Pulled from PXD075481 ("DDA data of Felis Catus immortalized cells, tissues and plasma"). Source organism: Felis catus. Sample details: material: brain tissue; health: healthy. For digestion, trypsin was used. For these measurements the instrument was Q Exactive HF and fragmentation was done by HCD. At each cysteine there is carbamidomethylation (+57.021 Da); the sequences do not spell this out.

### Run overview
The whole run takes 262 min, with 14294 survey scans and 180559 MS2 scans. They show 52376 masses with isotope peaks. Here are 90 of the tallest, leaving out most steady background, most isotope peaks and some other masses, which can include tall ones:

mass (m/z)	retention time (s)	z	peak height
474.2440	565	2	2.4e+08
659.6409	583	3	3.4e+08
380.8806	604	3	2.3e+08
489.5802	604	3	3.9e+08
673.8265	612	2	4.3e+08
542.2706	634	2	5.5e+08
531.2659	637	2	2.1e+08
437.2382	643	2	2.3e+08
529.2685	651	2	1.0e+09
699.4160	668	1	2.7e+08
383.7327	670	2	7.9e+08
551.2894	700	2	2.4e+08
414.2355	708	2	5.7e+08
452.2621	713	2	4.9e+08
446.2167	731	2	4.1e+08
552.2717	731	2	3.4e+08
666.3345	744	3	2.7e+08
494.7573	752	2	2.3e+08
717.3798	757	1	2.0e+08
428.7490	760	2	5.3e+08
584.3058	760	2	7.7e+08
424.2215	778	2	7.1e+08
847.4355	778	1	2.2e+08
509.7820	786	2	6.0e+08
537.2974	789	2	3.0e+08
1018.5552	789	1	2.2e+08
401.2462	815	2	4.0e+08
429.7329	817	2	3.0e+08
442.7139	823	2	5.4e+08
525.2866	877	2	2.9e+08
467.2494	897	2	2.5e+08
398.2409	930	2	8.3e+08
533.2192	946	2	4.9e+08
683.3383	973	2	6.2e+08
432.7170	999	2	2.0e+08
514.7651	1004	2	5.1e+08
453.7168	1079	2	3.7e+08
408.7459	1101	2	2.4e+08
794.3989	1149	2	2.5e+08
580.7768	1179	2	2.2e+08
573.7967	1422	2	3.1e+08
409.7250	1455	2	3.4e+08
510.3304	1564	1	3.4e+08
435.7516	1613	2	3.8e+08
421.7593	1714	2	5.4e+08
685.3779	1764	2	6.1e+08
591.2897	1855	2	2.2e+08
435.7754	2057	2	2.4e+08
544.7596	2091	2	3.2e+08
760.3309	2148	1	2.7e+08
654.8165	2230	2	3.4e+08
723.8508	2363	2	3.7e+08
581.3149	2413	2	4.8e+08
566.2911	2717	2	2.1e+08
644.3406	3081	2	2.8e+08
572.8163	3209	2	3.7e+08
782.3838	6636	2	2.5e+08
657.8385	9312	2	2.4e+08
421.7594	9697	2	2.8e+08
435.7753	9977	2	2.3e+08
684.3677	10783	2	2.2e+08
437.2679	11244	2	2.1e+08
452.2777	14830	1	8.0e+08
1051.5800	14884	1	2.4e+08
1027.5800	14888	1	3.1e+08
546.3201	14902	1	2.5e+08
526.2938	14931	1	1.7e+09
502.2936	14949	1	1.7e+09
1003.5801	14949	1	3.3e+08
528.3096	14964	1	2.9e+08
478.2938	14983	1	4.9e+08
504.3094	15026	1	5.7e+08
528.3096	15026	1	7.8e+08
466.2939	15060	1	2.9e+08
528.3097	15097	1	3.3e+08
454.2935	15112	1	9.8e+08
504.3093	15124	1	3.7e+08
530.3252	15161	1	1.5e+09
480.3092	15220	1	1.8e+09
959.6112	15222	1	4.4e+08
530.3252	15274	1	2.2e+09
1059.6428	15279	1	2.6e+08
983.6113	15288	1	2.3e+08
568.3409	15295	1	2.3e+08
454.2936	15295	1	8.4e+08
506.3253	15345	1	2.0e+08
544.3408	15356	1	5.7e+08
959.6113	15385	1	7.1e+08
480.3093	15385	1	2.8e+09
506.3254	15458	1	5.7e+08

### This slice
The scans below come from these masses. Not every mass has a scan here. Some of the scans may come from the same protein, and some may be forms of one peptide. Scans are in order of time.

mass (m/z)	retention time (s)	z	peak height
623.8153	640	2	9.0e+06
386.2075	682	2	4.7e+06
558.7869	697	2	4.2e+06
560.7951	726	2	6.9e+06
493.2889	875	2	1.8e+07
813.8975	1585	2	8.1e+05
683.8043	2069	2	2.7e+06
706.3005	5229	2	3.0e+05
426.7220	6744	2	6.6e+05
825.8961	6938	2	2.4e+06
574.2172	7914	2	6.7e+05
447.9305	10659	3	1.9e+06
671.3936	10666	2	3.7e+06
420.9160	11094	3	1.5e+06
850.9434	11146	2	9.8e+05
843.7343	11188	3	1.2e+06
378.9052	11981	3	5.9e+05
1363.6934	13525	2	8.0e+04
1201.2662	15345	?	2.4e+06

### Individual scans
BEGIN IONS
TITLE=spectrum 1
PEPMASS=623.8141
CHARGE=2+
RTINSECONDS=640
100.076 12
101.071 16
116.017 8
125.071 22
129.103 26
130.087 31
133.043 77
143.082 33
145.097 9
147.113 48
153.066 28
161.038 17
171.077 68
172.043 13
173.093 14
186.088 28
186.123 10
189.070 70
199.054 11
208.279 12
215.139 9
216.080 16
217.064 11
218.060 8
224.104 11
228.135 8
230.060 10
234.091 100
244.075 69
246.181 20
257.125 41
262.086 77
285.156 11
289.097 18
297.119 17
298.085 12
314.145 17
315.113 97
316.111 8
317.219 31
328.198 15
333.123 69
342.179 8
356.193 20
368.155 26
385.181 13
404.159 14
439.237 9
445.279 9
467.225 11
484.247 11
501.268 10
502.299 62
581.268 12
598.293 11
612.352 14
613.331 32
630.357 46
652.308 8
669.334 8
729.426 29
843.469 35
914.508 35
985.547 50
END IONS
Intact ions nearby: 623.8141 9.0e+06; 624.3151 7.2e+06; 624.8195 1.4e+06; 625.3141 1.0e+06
Candidates:
1. CTAANVQGQAVK, near certain
From: Ig-like domain-containing protein (ICAM5, A0ABI7Z9L0)
Fragment annotation: 101.071 is Imm-Q | 129.103 is y_1-H2O | 130.087 is y_1-NH3 | 133.043 is a_1 | 143.082 is internal AA | 145.097 is internal TA-CO | 147.113 is y_1 | 173.093 is internal TA | 186.088 is internal AN | 228.135 is internal VQ | 234.091 is a_2 | 244.075 is b_2-H2O | 246.181 is y_2 | 257.125 is internal AAN | 262.086 is b_2 | 285.156 is internal ANV | 314.145 is internal QGQ | 315.113 is b_3-H2O | 317.219 is y_3 | 333.123 is b_3 | 342.179 is internal NVQ | 356.193 is internal AANV | 385.181 is internal QGQA | 404.159 is b_4 | 445.279 is y_4 | 502.299 is y_5 | 613.331 is y_6-NH3 | 630.357 is y_6 | 729.426 is y_7 | 843.469 is y_8 | 914.508 is y_9 | 985.547 is y_10

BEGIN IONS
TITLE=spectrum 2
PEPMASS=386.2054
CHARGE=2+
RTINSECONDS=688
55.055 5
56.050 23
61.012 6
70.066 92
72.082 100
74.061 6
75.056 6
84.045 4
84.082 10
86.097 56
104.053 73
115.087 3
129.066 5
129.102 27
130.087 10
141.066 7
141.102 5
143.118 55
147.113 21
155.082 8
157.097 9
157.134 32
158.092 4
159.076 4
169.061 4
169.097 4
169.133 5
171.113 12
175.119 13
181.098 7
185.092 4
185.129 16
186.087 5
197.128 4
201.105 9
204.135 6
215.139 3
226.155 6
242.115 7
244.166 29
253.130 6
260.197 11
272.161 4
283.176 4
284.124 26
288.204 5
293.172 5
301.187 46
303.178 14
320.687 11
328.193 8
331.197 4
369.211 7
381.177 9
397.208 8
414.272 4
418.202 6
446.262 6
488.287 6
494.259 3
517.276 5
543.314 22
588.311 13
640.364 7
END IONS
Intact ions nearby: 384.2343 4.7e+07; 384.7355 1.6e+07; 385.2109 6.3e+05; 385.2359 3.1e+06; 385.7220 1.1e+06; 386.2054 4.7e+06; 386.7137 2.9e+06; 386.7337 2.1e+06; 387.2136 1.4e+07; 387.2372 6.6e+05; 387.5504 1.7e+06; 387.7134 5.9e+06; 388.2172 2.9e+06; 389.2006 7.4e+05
Candidates:
1. MPPGEIK, likely
Fragment annotation: 70.066 is Imm-P | 84.045 is Imm-E-H2O | 84.082 is Imm-K-NH3 | 86.097 is Imm-L/I | 104.053 is Imm-M | 129.102 is y_1-H2O | 130.087 is y_1-NH3 | 147.113 is y_1 | 201.105 is a_2 | 260.197 is y_2 | 272.161 is y_5^2 | 284.124 is internal PGE | 320.687 is y_6^2 | 381.177 is internal PPGE | 397.208 is internal PGEI | 446.262 is y_4 | 494.259 is internal PPGEI | 543.314 is y_5 | 640.364 is y_6

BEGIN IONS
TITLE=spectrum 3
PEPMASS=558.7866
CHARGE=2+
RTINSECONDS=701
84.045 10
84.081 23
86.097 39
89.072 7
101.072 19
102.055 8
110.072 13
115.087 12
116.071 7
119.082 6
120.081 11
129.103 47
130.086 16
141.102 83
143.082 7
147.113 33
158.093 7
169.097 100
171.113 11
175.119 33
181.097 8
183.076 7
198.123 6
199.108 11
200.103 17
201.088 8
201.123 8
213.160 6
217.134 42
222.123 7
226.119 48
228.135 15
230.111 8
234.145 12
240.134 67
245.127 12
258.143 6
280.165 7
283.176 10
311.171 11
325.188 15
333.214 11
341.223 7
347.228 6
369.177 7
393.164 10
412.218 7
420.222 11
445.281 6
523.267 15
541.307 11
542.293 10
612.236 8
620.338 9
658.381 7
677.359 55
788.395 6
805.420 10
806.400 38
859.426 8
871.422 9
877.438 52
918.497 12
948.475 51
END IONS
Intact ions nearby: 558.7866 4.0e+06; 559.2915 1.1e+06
Candidates:
1. APAAEGSLSGTR, near certain
From: Rab-GAP TBC domain-containing protein (TBC1D10A, A0ABI7YQQ4)
Fragment annotation: 84.045 is Imm-E-H2O | 86.097 is Imm-L/I | 102.055 is Imm-E | 115.087 is internal AA-CO | 141.102 is a_2 | 143.082 is internal AA | 158.093 is y_1-NH3 | 169.097 is b_2 | 175.119 is y_1 | 183.076 is internal AE-H2O | 201.088 is internal AE | 201.123 is internal SL | 222.123 is b_3-H2O | 240.134 is b_3 | 258.143 is internal GSL | 283.176 is a_4 | 311.171 is b_4 | 369.177 is internal PAAE | 420.222 is y_4 | 523.267 is y_11^2 | 620.338 is y_6 | 677.359 is y_7 | 788.395 is y_8-H2O | 806.400 is y_8 | 859.426 is y_9-H2O | 877.438 is y_9 | 948.475 is y_10

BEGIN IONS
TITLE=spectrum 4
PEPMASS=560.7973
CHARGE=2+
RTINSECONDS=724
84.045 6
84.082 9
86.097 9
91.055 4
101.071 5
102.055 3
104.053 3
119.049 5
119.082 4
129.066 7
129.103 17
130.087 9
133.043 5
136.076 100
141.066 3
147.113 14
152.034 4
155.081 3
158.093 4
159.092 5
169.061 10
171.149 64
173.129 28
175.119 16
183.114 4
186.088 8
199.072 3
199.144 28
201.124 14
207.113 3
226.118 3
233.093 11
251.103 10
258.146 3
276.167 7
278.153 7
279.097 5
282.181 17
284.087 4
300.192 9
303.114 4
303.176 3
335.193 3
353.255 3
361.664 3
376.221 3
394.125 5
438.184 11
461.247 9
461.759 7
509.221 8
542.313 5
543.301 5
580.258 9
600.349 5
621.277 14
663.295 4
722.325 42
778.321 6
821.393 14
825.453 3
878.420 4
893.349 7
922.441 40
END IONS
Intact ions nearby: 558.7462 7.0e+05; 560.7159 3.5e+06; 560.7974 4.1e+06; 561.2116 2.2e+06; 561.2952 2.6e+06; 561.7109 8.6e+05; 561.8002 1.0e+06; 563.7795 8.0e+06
Candidates:
1. VVTVTCSAGAR, near certain
From: Ig-like domain-containing protein (ICAM5, A0ABI7Z9L0)
Fragment annotation: 133.043 is Imm-C(cam) | 158.093 is y_1-NH3 | 171.149 is a_2 | 175.119 is y_1 | 199.144 is b_2 | 282.181 is b_3-H2O | 300.192 is b_3 | 303.176 is y_3 | 361.664 is y_7^2 | 461.247 is y_5 | 621.277 is y_6 | 722.325 is y_7 | 821.393 is y_8 | 922.441 is y_9
Likely co-fragmented peptide: YDDM[+15.9949]AACMK, 2+, precursor 560.71. Ions: 147.113 is y_1 | 278.153 is y_2 | 279.097 is b_2 | 394.125 is b_3 | 438.184 is y_3 | 509.221 is y_4 | 580.258 is y_5

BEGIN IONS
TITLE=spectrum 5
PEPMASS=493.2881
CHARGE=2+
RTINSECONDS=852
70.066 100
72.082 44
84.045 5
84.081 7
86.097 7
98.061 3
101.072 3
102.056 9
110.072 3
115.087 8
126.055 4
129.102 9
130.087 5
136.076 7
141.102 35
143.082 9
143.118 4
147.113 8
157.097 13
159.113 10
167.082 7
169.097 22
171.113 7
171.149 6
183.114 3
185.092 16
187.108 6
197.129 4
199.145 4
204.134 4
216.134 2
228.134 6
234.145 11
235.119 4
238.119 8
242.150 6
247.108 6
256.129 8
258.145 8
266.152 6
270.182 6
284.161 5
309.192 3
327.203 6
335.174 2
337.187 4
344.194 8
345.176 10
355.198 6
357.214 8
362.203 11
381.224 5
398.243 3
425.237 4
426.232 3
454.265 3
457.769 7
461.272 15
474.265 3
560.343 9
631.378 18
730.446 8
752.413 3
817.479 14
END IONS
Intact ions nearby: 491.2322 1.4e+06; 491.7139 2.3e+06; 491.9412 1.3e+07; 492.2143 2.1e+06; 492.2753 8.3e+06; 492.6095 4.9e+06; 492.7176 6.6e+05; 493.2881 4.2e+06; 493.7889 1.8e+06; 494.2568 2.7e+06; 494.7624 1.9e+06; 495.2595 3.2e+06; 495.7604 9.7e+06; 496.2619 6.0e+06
Candidates:
1. APSVAVVQSK, near certain
From: EF-hand domain-containing protein (SLC25A12, A0ABI7Z8B5)
Fragment annotation: 70.066 is Imm-P | 72.082 is Imm-V | 84.045 is Imm-Q-NH3 | 84.081 is Imm-K-NH3 | 101.072 is Imm-Q | 129.102 is y_1-H2O | 130.087 is y_1-NH3 | 141.102 is a_2 | 143.118 is internal VA-CO | 147.113 is y_1 | 157.097 is internal PS-CO | 159.113 is internal SV-CO | 167.082 is internal PS-H2O | 169.097 is b_2 | 171.113 is internal VA | 171.149 is internal VV-CO | 185.092 is internal PS | 187.108 is internal SV | 199.145 is internal VV | 216.134 is y_2-H2O | 228.134 is a_3 | 234.145 is y_2 | 238.119 is b_3-H2O | 256.129 is b_3 | 258.145 is internal SVA | 266.152 is internal PSV-H2O | 270.182 is internal VAV | 284.161 is internal PSV | 327.203 is a_4 | 337.187 is b_4-H2O | 344.194 is y_3-H2O | 345.176 is y_3-NH3 | 355.198 is b_4 | 357.214 is y_7-NH3^2 | 362.203 is y_3 | 398.243 is a_5 | 426.232 is b_5 | 454.265 is internal PSVAV | 457.769 is y_9^2 | 461.272 is y_4 | 560.343 is y_5 | 631.378 is y_6 | 730.446 is y_7 | 817.479 is y_8

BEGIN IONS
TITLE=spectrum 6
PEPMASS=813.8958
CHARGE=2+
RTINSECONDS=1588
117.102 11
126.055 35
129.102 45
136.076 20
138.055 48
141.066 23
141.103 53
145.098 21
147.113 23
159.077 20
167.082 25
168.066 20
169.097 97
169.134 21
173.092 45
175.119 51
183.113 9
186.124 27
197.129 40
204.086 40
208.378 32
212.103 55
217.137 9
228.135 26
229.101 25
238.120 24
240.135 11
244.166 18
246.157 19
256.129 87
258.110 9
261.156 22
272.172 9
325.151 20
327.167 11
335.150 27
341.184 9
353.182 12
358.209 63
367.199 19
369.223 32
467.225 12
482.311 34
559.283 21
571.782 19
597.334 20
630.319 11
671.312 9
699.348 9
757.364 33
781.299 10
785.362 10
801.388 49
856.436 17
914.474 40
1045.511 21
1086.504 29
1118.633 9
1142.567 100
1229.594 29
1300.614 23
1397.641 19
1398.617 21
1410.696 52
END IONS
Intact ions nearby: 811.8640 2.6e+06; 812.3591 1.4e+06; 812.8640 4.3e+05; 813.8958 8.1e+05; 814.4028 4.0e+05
Candidates:
1. GTAPASPMLGNASNPNK, near certain
From: non-specific serine/threonine protein kinase (MARK3, A0ABI7XB70)
Fragment annotation: 129.102 is y_1-H2O | 141.066 is b_2-H2O | 147.113 is y_1 | 159.077 is b_2 | 212.103 is b_3-H2O | 238.120 is internal PAS-H2O | 240.135 is internal APA | 256.129 is internal PAS | 261.156 is y_2 | 327.167 is b_4 | 341.184 is y_3-NH3 | 353.182 is internal PASP | 358.209 is y_3 | 467.225 is b_6-H2O | 559.283 is y_5 | 571.782 is y_11^2 | 630.319 is y_6 | 699.348 is y_14^2 | 801.388 is y_8 | 914.474 is y_9 | 1045.511 is y_10 | 1142.567 is y_11 | 1229.594 is y_12

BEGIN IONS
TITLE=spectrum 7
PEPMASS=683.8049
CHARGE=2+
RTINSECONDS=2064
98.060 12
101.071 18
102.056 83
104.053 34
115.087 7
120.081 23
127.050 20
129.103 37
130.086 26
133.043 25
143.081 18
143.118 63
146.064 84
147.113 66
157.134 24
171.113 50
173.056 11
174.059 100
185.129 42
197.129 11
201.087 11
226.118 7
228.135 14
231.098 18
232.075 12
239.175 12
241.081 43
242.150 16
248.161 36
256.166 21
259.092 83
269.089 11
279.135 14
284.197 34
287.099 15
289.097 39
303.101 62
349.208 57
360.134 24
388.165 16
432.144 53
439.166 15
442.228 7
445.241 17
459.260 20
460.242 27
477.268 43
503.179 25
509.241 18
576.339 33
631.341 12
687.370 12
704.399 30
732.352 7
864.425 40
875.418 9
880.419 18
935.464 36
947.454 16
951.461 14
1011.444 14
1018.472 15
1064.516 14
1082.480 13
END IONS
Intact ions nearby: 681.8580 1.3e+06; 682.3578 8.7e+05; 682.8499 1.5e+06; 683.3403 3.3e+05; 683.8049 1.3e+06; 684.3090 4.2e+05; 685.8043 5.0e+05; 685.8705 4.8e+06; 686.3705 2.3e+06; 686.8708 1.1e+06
Candidates:
1. [+42.0106]-MEEACQVQTTK, near certain
From: EF-hand domain-containing protein (SLC25A12, A0ABI7Z8B5)
Fragment annotation: 101.071 is Imm-Q | 102.056 is Imm-E | 104.053 is Imm-M | 129.103 is y_1-H2O | 130.086 is y_1-NH3 | 133.043 is Imm-C(cam) | 146.064 is a_1 | 147.113 is y_1 | 174.059 is b_1 | 201.087 is internal EA | 228.135 is internal QV | 231.098 is internal EE-CO | 232.075 is internal AC | 241.081 is internal EE-H2O | 248.161 is y_2 | 259.092 is internal EE | 289.097 is internal CQ | 303.101 is b_2 | 349.208 is y_3 | 360.134 is internal ACQ | 388.165 is internal CQV | 432.144 is b_3 | 459.260 is y_4-H2O | 460.242 is y_4-NH3 | 477.268 is y_4 | 503.179 is b_4 | 576.339 is y_5 | 687.370 is y_6-NH3 | 704.399 is y_6 | 864.425 is y_7 | 935.464 is y_8 | 1064.516 is y_9

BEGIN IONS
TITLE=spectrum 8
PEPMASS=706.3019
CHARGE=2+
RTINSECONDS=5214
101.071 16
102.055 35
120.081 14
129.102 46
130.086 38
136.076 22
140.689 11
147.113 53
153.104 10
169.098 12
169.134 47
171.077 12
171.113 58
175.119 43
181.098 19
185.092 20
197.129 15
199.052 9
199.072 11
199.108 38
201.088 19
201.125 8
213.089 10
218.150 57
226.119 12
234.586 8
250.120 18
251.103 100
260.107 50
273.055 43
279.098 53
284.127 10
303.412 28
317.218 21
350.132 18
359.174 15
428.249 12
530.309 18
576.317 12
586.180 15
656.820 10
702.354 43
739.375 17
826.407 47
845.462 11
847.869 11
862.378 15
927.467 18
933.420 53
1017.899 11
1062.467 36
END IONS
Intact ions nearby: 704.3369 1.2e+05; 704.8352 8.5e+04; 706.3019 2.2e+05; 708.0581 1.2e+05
Candidates:
1. DYAEACGDAAAAAR, near certain
From: Translocase of inner mitochondrial membrane 29 (TIMM29, A0ABI8AM58)
Fragment annotation: 102.055 is Imm-E | 136.076 is Imm-Y | 175.119 is y_1 | 251.103 is a_2 | 279.098 is b_2 | 350.132 is b_3 | 530.309 is y_6 | 702.354 is y_8 | 862.378 is y_9 | 933.420 is y_10 | 1062.467 is y_11

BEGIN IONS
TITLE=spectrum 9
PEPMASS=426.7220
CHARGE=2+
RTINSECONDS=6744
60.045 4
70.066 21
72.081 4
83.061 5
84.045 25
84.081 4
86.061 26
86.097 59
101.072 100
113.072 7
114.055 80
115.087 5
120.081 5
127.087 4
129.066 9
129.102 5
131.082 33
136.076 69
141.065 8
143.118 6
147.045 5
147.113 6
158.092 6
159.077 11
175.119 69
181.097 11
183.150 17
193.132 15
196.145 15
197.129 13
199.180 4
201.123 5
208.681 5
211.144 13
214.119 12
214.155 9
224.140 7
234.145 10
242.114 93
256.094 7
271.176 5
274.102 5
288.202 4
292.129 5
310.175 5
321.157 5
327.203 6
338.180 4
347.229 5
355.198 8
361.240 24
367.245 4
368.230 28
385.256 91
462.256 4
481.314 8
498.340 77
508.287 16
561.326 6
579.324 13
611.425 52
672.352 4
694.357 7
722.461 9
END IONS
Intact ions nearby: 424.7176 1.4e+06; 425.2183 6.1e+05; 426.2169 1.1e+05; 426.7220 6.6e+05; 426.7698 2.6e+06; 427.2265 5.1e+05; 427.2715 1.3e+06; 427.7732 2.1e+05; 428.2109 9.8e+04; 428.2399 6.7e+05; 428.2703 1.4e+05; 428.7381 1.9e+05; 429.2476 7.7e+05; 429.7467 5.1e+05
Candidates:
1. ASDAGLYR, very likely
From: Versican core protein (VCAN, A0ABI7Z9G7)
Fragment annotation: 60.045 is Imm-S | 86.097 is Imm-L/I | 131.082 is a_2 | 136.076 is Imm-Y | 141.065 is b_2-H2O | 158.092 is y_1-NH3 | 159.077 is b_2 | 175.119 is y_1 | 256.094 is b_3-H2O | 274.102 is b_3 | 321.157 is y_2-NH3 | 338.180 is y_2 | 508.287 is y_4 | 579.324 is y_5 | 694.357 is y_6

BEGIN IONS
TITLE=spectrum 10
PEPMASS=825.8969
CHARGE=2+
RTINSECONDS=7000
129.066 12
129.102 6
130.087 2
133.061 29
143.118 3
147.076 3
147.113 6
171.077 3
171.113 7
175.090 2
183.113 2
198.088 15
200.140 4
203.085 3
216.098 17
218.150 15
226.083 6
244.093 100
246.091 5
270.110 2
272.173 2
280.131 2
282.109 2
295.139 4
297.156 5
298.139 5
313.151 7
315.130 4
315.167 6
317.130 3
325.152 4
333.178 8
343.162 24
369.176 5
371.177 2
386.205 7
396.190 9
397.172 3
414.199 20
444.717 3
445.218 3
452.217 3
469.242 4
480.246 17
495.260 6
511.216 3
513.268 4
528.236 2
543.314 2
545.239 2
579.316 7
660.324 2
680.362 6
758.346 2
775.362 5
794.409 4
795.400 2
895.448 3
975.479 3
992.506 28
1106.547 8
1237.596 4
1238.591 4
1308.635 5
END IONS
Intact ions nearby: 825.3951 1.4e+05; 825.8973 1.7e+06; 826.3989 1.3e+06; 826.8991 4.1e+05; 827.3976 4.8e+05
Candidates: not identified

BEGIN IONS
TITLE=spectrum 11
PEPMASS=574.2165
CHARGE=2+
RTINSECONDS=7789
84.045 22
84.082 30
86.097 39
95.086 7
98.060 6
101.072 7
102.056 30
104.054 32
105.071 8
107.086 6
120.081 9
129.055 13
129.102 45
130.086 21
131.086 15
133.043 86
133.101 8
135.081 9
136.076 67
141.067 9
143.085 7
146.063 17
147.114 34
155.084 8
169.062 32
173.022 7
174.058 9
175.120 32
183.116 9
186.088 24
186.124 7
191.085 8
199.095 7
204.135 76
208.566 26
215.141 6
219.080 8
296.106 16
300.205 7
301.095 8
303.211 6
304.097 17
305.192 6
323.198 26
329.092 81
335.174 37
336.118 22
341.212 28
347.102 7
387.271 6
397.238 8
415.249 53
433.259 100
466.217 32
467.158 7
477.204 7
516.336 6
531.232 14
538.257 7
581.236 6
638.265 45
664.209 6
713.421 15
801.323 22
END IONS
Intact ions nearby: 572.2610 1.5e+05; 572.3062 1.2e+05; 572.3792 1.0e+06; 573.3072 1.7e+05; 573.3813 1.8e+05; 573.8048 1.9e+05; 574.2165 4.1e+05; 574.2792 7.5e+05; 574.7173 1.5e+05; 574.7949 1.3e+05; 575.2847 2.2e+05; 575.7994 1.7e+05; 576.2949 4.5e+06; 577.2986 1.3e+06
Candidates:
1. EGCYGDMMGK, near certain
From: Versican core protein (VCAN, A0ABI7Z9G7)
Fragment annotation: 84.045 is Imm-E-H2O | 84.082 is Imm-K-NH3 | 102.056 is a_1 | 104.054 is Imm-M | 129.102 is y_1-H2O | 130.086 is y_1-NH3 | 133.043 is Imm-C(cam) | 136.076 is Imm-Y | 147.114 is y_1 | 169.062 is b_2-H2O | 186.124 is y_2-H2O | 204.135 is y_2 | 304.097 is internal GDM | 329.092 is b_3-H2O | 335.174 is y_3 | 336.118 is internal YGD | 347.102 is b_3 | 466.217 is y_4 | 467.158 is internal YGDM | 581.236 is y_5 | 638.265 is y_6 | 664.209 is b_6-H2O | 801.323 is y_7

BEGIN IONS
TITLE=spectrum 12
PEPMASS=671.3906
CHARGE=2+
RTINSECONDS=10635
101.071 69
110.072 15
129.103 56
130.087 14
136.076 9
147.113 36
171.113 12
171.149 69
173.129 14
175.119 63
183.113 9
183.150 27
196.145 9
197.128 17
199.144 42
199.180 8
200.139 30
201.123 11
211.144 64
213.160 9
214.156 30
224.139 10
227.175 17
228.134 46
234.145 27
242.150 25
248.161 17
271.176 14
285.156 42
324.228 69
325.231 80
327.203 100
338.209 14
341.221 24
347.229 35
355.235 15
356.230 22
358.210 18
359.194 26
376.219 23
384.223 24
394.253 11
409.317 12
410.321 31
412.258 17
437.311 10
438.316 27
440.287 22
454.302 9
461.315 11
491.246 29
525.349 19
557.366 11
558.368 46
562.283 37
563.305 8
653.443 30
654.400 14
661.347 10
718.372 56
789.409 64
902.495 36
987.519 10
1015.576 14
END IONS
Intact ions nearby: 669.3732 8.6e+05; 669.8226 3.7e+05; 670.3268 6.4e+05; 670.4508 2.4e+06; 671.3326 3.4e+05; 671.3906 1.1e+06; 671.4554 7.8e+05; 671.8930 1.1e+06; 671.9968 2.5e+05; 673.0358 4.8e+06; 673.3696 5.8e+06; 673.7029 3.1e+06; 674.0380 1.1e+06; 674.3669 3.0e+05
Candidates:
1. VVQLLAGVADQTK, near certain
From: EF-hand domain-containing protein (SLC25A12, A0ABI7Z8B5)
Fragment annotation: 101.071 is Imm-Q | 129.103 is y_1-H2O | 130.087 is y_1-NH3 | 147.113 is y_1 | 171.149 is a_2 | 199.144 is b_2 | 228.134 is internal AGV | 242.150 is internal LAG | 248.161 is y_2 | 327.203 is b_3 | 341.221 is internal VQL | 355.235 is internal QLL | 358.210 is y_3-H2O | 359.194 is y_3-NH3 | 376.219 is y_3 | 440.287 is b_4 | 454.302 is internal VQLL | 491.246 is y_4 | 562.283 is y_5 | 661.347 is y_6 | 718.372 is y_7 | 789.409 is y_8 | 902.495 is y_9 | 1015.576 is y_10

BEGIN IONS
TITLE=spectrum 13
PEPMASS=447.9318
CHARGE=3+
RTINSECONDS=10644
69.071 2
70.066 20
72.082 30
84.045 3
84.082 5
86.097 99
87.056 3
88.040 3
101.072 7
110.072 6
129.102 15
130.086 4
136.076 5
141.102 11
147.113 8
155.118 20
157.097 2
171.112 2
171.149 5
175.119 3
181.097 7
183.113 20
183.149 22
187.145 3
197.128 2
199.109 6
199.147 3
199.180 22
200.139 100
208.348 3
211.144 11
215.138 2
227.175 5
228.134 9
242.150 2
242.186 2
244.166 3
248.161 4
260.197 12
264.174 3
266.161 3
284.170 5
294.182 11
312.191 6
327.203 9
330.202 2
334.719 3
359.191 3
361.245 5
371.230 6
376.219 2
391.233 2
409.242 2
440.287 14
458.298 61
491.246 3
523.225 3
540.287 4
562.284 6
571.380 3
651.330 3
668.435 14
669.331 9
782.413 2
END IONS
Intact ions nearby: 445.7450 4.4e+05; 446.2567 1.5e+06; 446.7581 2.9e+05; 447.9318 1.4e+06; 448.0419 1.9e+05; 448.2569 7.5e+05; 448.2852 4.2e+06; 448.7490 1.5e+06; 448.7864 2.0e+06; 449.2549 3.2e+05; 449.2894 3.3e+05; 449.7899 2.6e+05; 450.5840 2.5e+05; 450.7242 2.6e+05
Same neutral mass as scan 12, at another charge and at about the same time. Shared peaks include scan 12's b_3, b_4, y_1, y_2, y_3, y_4 and y_5.
Candidates:
1. VVQLLAGVADQTK, near certain
From: EF-hand domain-containing protein (SLC25A12, A0ABI7Z8B5)
Fragment annotation: 72.082 is Imm-V | 84.045 is Imm-Q-NH3 | 84.082 is Imm-K-NH3 | 86.097 is Imm-L/I | 88.040 is Imm-D | 101.072 is Imm-Q | 129.102 is y_1-H2O | 130.086 is y_1-NH3 | 147.113 is y_1 | 171.149 is a_2 | 242.150 is internal LAG | 248.161 is y_2 | 327.203 is b_3 | 359.191 is y_3-NH3 | 376.219 is y_3 | 440.287 is b_4 | 491.246 is y_4 | 562.284 is y_5
Likely co-fragmented peptide: NIPIPTLK, 2+, precursor 448.29. Ions: 228.134 is b_2 | 260.197 is y_2 | 361.245 is y_3 | 458.298 is y_4 | 571.380 is y_5 | 668.435 is y_6

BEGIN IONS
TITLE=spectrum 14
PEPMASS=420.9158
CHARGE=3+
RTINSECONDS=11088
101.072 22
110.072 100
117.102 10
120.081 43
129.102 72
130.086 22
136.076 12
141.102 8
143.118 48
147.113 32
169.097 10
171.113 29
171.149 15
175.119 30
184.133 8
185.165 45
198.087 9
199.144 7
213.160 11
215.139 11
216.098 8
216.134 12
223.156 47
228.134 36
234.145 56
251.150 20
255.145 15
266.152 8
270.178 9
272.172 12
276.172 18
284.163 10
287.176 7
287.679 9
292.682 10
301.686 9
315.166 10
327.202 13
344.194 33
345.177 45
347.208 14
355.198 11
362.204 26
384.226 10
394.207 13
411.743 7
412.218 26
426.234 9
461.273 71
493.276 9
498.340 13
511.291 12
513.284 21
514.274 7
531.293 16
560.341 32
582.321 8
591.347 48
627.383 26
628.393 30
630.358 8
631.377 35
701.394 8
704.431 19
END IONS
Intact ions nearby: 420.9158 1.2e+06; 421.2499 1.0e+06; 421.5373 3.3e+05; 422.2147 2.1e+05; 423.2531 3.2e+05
Relative to scan 5, this peptide measures about 275.16 Da heavier. Recurring here: scan 5's y_1, y_2, y_3, y_4, y_5 and y_6. Moved by the same mass: scan 5's b_3 to 531.293 (b_5 here), b_4 to 630.358 (b_6 here), b_5 to 701.394 (b_7 here).
Candidates:
1. FKAPSVAVVQSK, near certain
From: EF-hand domain-containing protein (SLC25A12, A0ABI7Z8B5)
Fragment annotation: 101.072 is Imm-Q | 120.081 is Imm-F | 129.102 is y_1-H2O | 130.086 is y_1-NH3 | 147.113 is y_1 | 216.134 is y_2-H2O | 234.145 is y_2 | 266.152 is b_5^2 | 276.172 is b_2 | 284.163 is internal PSV | 315.166 is internal VQS | 327.202 is internal VVQ | 344.194 is y_3-H2O | 345.177 is y_3-NH3 | 347.208 is b_3 | 355.198 is internal APSV | 362.204 is y_3 | 384.226 is internal KAPS | 461.273 is y_4 | 513.284 is b_5-H2O | 531.293 is b_5 | 560.341 is y_5 | 630.358 is b_6 | 631.377 is y_6 | 701.394 is b_7

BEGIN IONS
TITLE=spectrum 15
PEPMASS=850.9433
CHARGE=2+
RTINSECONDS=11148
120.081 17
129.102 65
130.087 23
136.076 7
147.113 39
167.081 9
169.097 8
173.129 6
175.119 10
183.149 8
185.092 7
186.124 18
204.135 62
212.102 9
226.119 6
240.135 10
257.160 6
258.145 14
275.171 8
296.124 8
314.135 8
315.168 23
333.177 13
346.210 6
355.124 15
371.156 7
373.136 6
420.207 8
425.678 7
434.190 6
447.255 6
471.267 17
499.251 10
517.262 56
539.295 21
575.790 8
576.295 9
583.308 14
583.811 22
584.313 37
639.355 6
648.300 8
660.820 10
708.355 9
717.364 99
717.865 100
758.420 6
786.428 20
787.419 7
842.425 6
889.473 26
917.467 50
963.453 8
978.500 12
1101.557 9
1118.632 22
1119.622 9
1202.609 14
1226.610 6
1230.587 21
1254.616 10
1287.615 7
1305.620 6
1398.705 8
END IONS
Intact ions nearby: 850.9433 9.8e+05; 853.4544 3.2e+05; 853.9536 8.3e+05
Candidates:
1. AATSRYTLNFETAQK, very likely
From: Versican core protein (VCAN, A0ABI7Z9G7)
Fragment annotation: 120.081 is Imm-F | 129.102 is y_1-H2O | 130.087 is y_1-NH3 | 136.076 is Imm-Y | 147.113 is y_1 | 226.119 is b_3-H2O | 257.160 is y_2-H2O | 258.145 is y_2-NH3 | 275.171 is y_2 | 346.210 is y_3 | 447.255 is y_4 | 517.262 is y_9-H2O^2 | 576.295 is y_5 | 842.425 is parent-NH3^2 | 978.500 is b_9 | 1226.610 is a_11 | 1254.616 is b_11

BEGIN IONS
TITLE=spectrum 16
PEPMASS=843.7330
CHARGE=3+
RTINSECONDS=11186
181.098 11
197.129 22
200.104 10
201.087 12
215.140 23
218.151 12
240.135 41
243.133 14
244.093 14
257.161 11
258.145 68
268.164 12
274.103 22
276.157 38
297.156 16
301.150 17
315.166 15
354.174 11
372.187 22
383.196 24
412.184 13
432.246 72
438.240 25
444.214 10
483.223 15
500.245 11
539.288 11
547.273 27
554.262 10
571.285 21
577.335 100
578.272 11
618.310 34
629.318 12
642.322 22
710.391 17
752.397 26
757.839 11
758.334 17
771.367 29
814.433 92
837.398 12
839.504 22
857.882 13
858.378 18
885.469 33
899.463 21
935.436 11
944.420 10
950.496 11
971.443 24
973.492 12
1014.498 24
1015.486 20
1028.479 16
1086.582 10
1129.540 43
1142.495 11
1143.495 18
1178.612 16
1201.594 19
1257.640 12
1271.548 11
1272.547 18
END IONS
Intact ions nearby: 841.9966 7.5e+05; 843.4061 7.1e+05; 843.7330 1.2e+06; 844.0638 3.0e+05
Candidates: no reliable match
Seems to contain ions of: KGDAQAAEAEGNEKDEAPVADGVEK, 3+, precursor 843.40. Ions: 276.157 is y_2 | 301.150 is b_3 | 372.187 is b_4 | 432.246 is y_4 | 500.245 is b_5 | 547.273 is y_5 | 571.285 is b_6 | 618.310 is y_6 | 642.322 is b_7 | 771.367 is b_8 | 814.433 is y_8 | 885.469 is y_9 | 971.443 is b_10 | 1129.540 is y_11 | 1257.640 is y_12 | 1271.548 is b_13

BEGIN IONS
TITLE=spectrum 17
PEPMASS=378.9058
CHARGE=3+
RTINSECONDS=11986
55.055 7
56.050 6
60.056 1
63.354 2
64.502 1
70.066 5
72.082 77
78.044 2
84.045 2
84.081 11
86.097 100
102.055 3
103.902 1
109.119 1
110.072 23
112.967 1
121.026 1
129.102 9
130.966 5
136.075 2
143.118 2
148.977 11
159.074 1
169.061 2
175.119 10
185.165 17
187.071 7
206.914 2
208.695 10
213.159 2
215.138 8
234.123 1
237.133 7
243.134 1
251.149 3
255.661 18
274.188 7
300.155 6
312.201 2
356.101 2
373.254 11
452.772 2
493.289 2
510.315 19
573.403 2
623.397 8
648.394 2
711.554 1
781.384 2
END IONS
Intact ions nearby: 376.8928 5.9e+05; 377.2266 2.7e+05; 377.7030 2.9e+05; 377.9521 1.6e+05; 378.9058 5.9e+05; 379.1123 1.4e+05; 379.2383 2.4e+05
Candidates:
1. VLEGLLHVVR, near certain
From: Ig-like domain-containing protein (ICAM5, A0ABI7Z9L0)
Fragment annotation: 72.082 is Imm-V | 84.045 is Imm-E-H2O | 86.097 is Imm-L/I | 102.055 is Imm-E | 110.072 is Imm-H | 169.061 is internal EG-H2O | 175.119 is y_1 | 185.165 is a_2 | 187.071 is internal EG | 213.159 is b_2 | 215.138 is internal LE-CO | 237.133 is internal HV | 243.134 is internal LE | 251.149 is internal LH | 255.661 is y_4^2 | 274.188 is y_2 | 300.155 is internal LEG | 312.201 is y_5^2 | 373.254 is y_3 | 452.772 is y_8-H2O^2 | 493.289 is y_4-NH3 | 510.315 is y_4 | 623.397 is y_5

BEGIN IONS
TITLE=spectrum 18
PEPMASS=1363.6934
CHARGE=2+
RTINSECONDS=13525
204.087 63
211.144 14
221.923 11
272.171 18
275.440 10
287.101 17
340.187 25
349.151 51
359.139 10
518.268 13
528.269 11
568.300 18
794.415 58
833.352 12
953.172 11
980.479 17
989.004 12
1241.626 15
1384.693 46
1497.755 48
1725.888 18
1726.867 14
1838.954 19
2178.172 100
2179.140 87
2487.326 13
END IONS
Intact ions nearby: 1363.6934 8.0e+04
Candidates:
1. YGQVTPLEIDILYQLADLYNATGR, very likely
From: EF-hand domain-containing protein (SLC25A12, A0ABI7Z8B5)
Fragment annotation: 211.144 is internal PL | 340.187 is internal PLE | 349.151 is b_3 | 518.268 is y_5 | 568.300 is internal PLEID | 794.415 is y_7 | 980.479 is y_9 | 1384.693 is y_12 | 1497.755 is y_13 | 1725.888 is y_15 | 1838.954 is y_16 | 2178.172 is y_19

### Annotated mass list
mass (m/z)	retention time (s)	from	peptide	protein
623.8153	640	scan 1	CTAANVQGQAVK	ICAM5
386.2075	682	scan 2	MPPGEIK (uncertain)	-
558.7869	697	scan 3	APAAEGSLSGTR	TBC1D10A
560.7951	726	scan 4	VVTVTCSAGAR	ICAM5
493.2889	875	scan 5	APSVAVVQSK	SLC25A12
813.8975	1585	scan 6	GTAPASPMLGNASNPNK	MARK3
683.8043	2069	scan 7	[+42.0106]-MEEACQVQTTK	SLC25A12
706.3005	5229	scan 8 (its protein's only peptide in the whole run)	DYAEACGDAAAAAR	TIMM29 (rests on one peptide)
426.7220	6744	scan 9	ASDAGLYR	VCAN
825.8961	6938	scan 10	unknown	-
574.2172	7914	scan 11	EGCYGDMMGK	VCAN
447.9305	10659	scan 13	VVQLLAGVADQTK	SLC25A12
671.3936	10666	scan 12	VVQLLAGVADQTK	SLC25A12
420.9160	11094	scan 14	FKAPSVAVVQSK	SLC25A12
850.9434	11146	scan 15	AATSRYTLNFETAQK	VCAN
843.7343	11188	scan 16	unknown	-
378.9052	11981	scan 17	VLEGLLHVVR	ICAM5
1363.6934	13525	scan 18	YGQVTPLEIDILYQLADLYNATGR	SLC25A12
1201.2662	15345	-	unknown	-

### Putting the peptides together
- Scans 1, 4 and 17: 3 peptides of Ig-like domain-containing protein (ICAM5, A0ABI7Z9L0). These scans cover residues 339-349, 470-481 and 534-543 of its 927 residues.
- Scans 5, 7, 12, 13, 14 and 18: 5 peptides of EF-hand domain-containing protein (SLC25A12, A0ABI7Z8B5). These scans cover residues 1-11, 58-70, 262-285 and 662-673 of its 680 residues.
- Scans 9, 11 and 15: 3 peptides of Versican core protein (VCAN, A0ABI7Z9G7). These scans cover residues 123-130, 157-171 and 216-225 of its 3425 residues.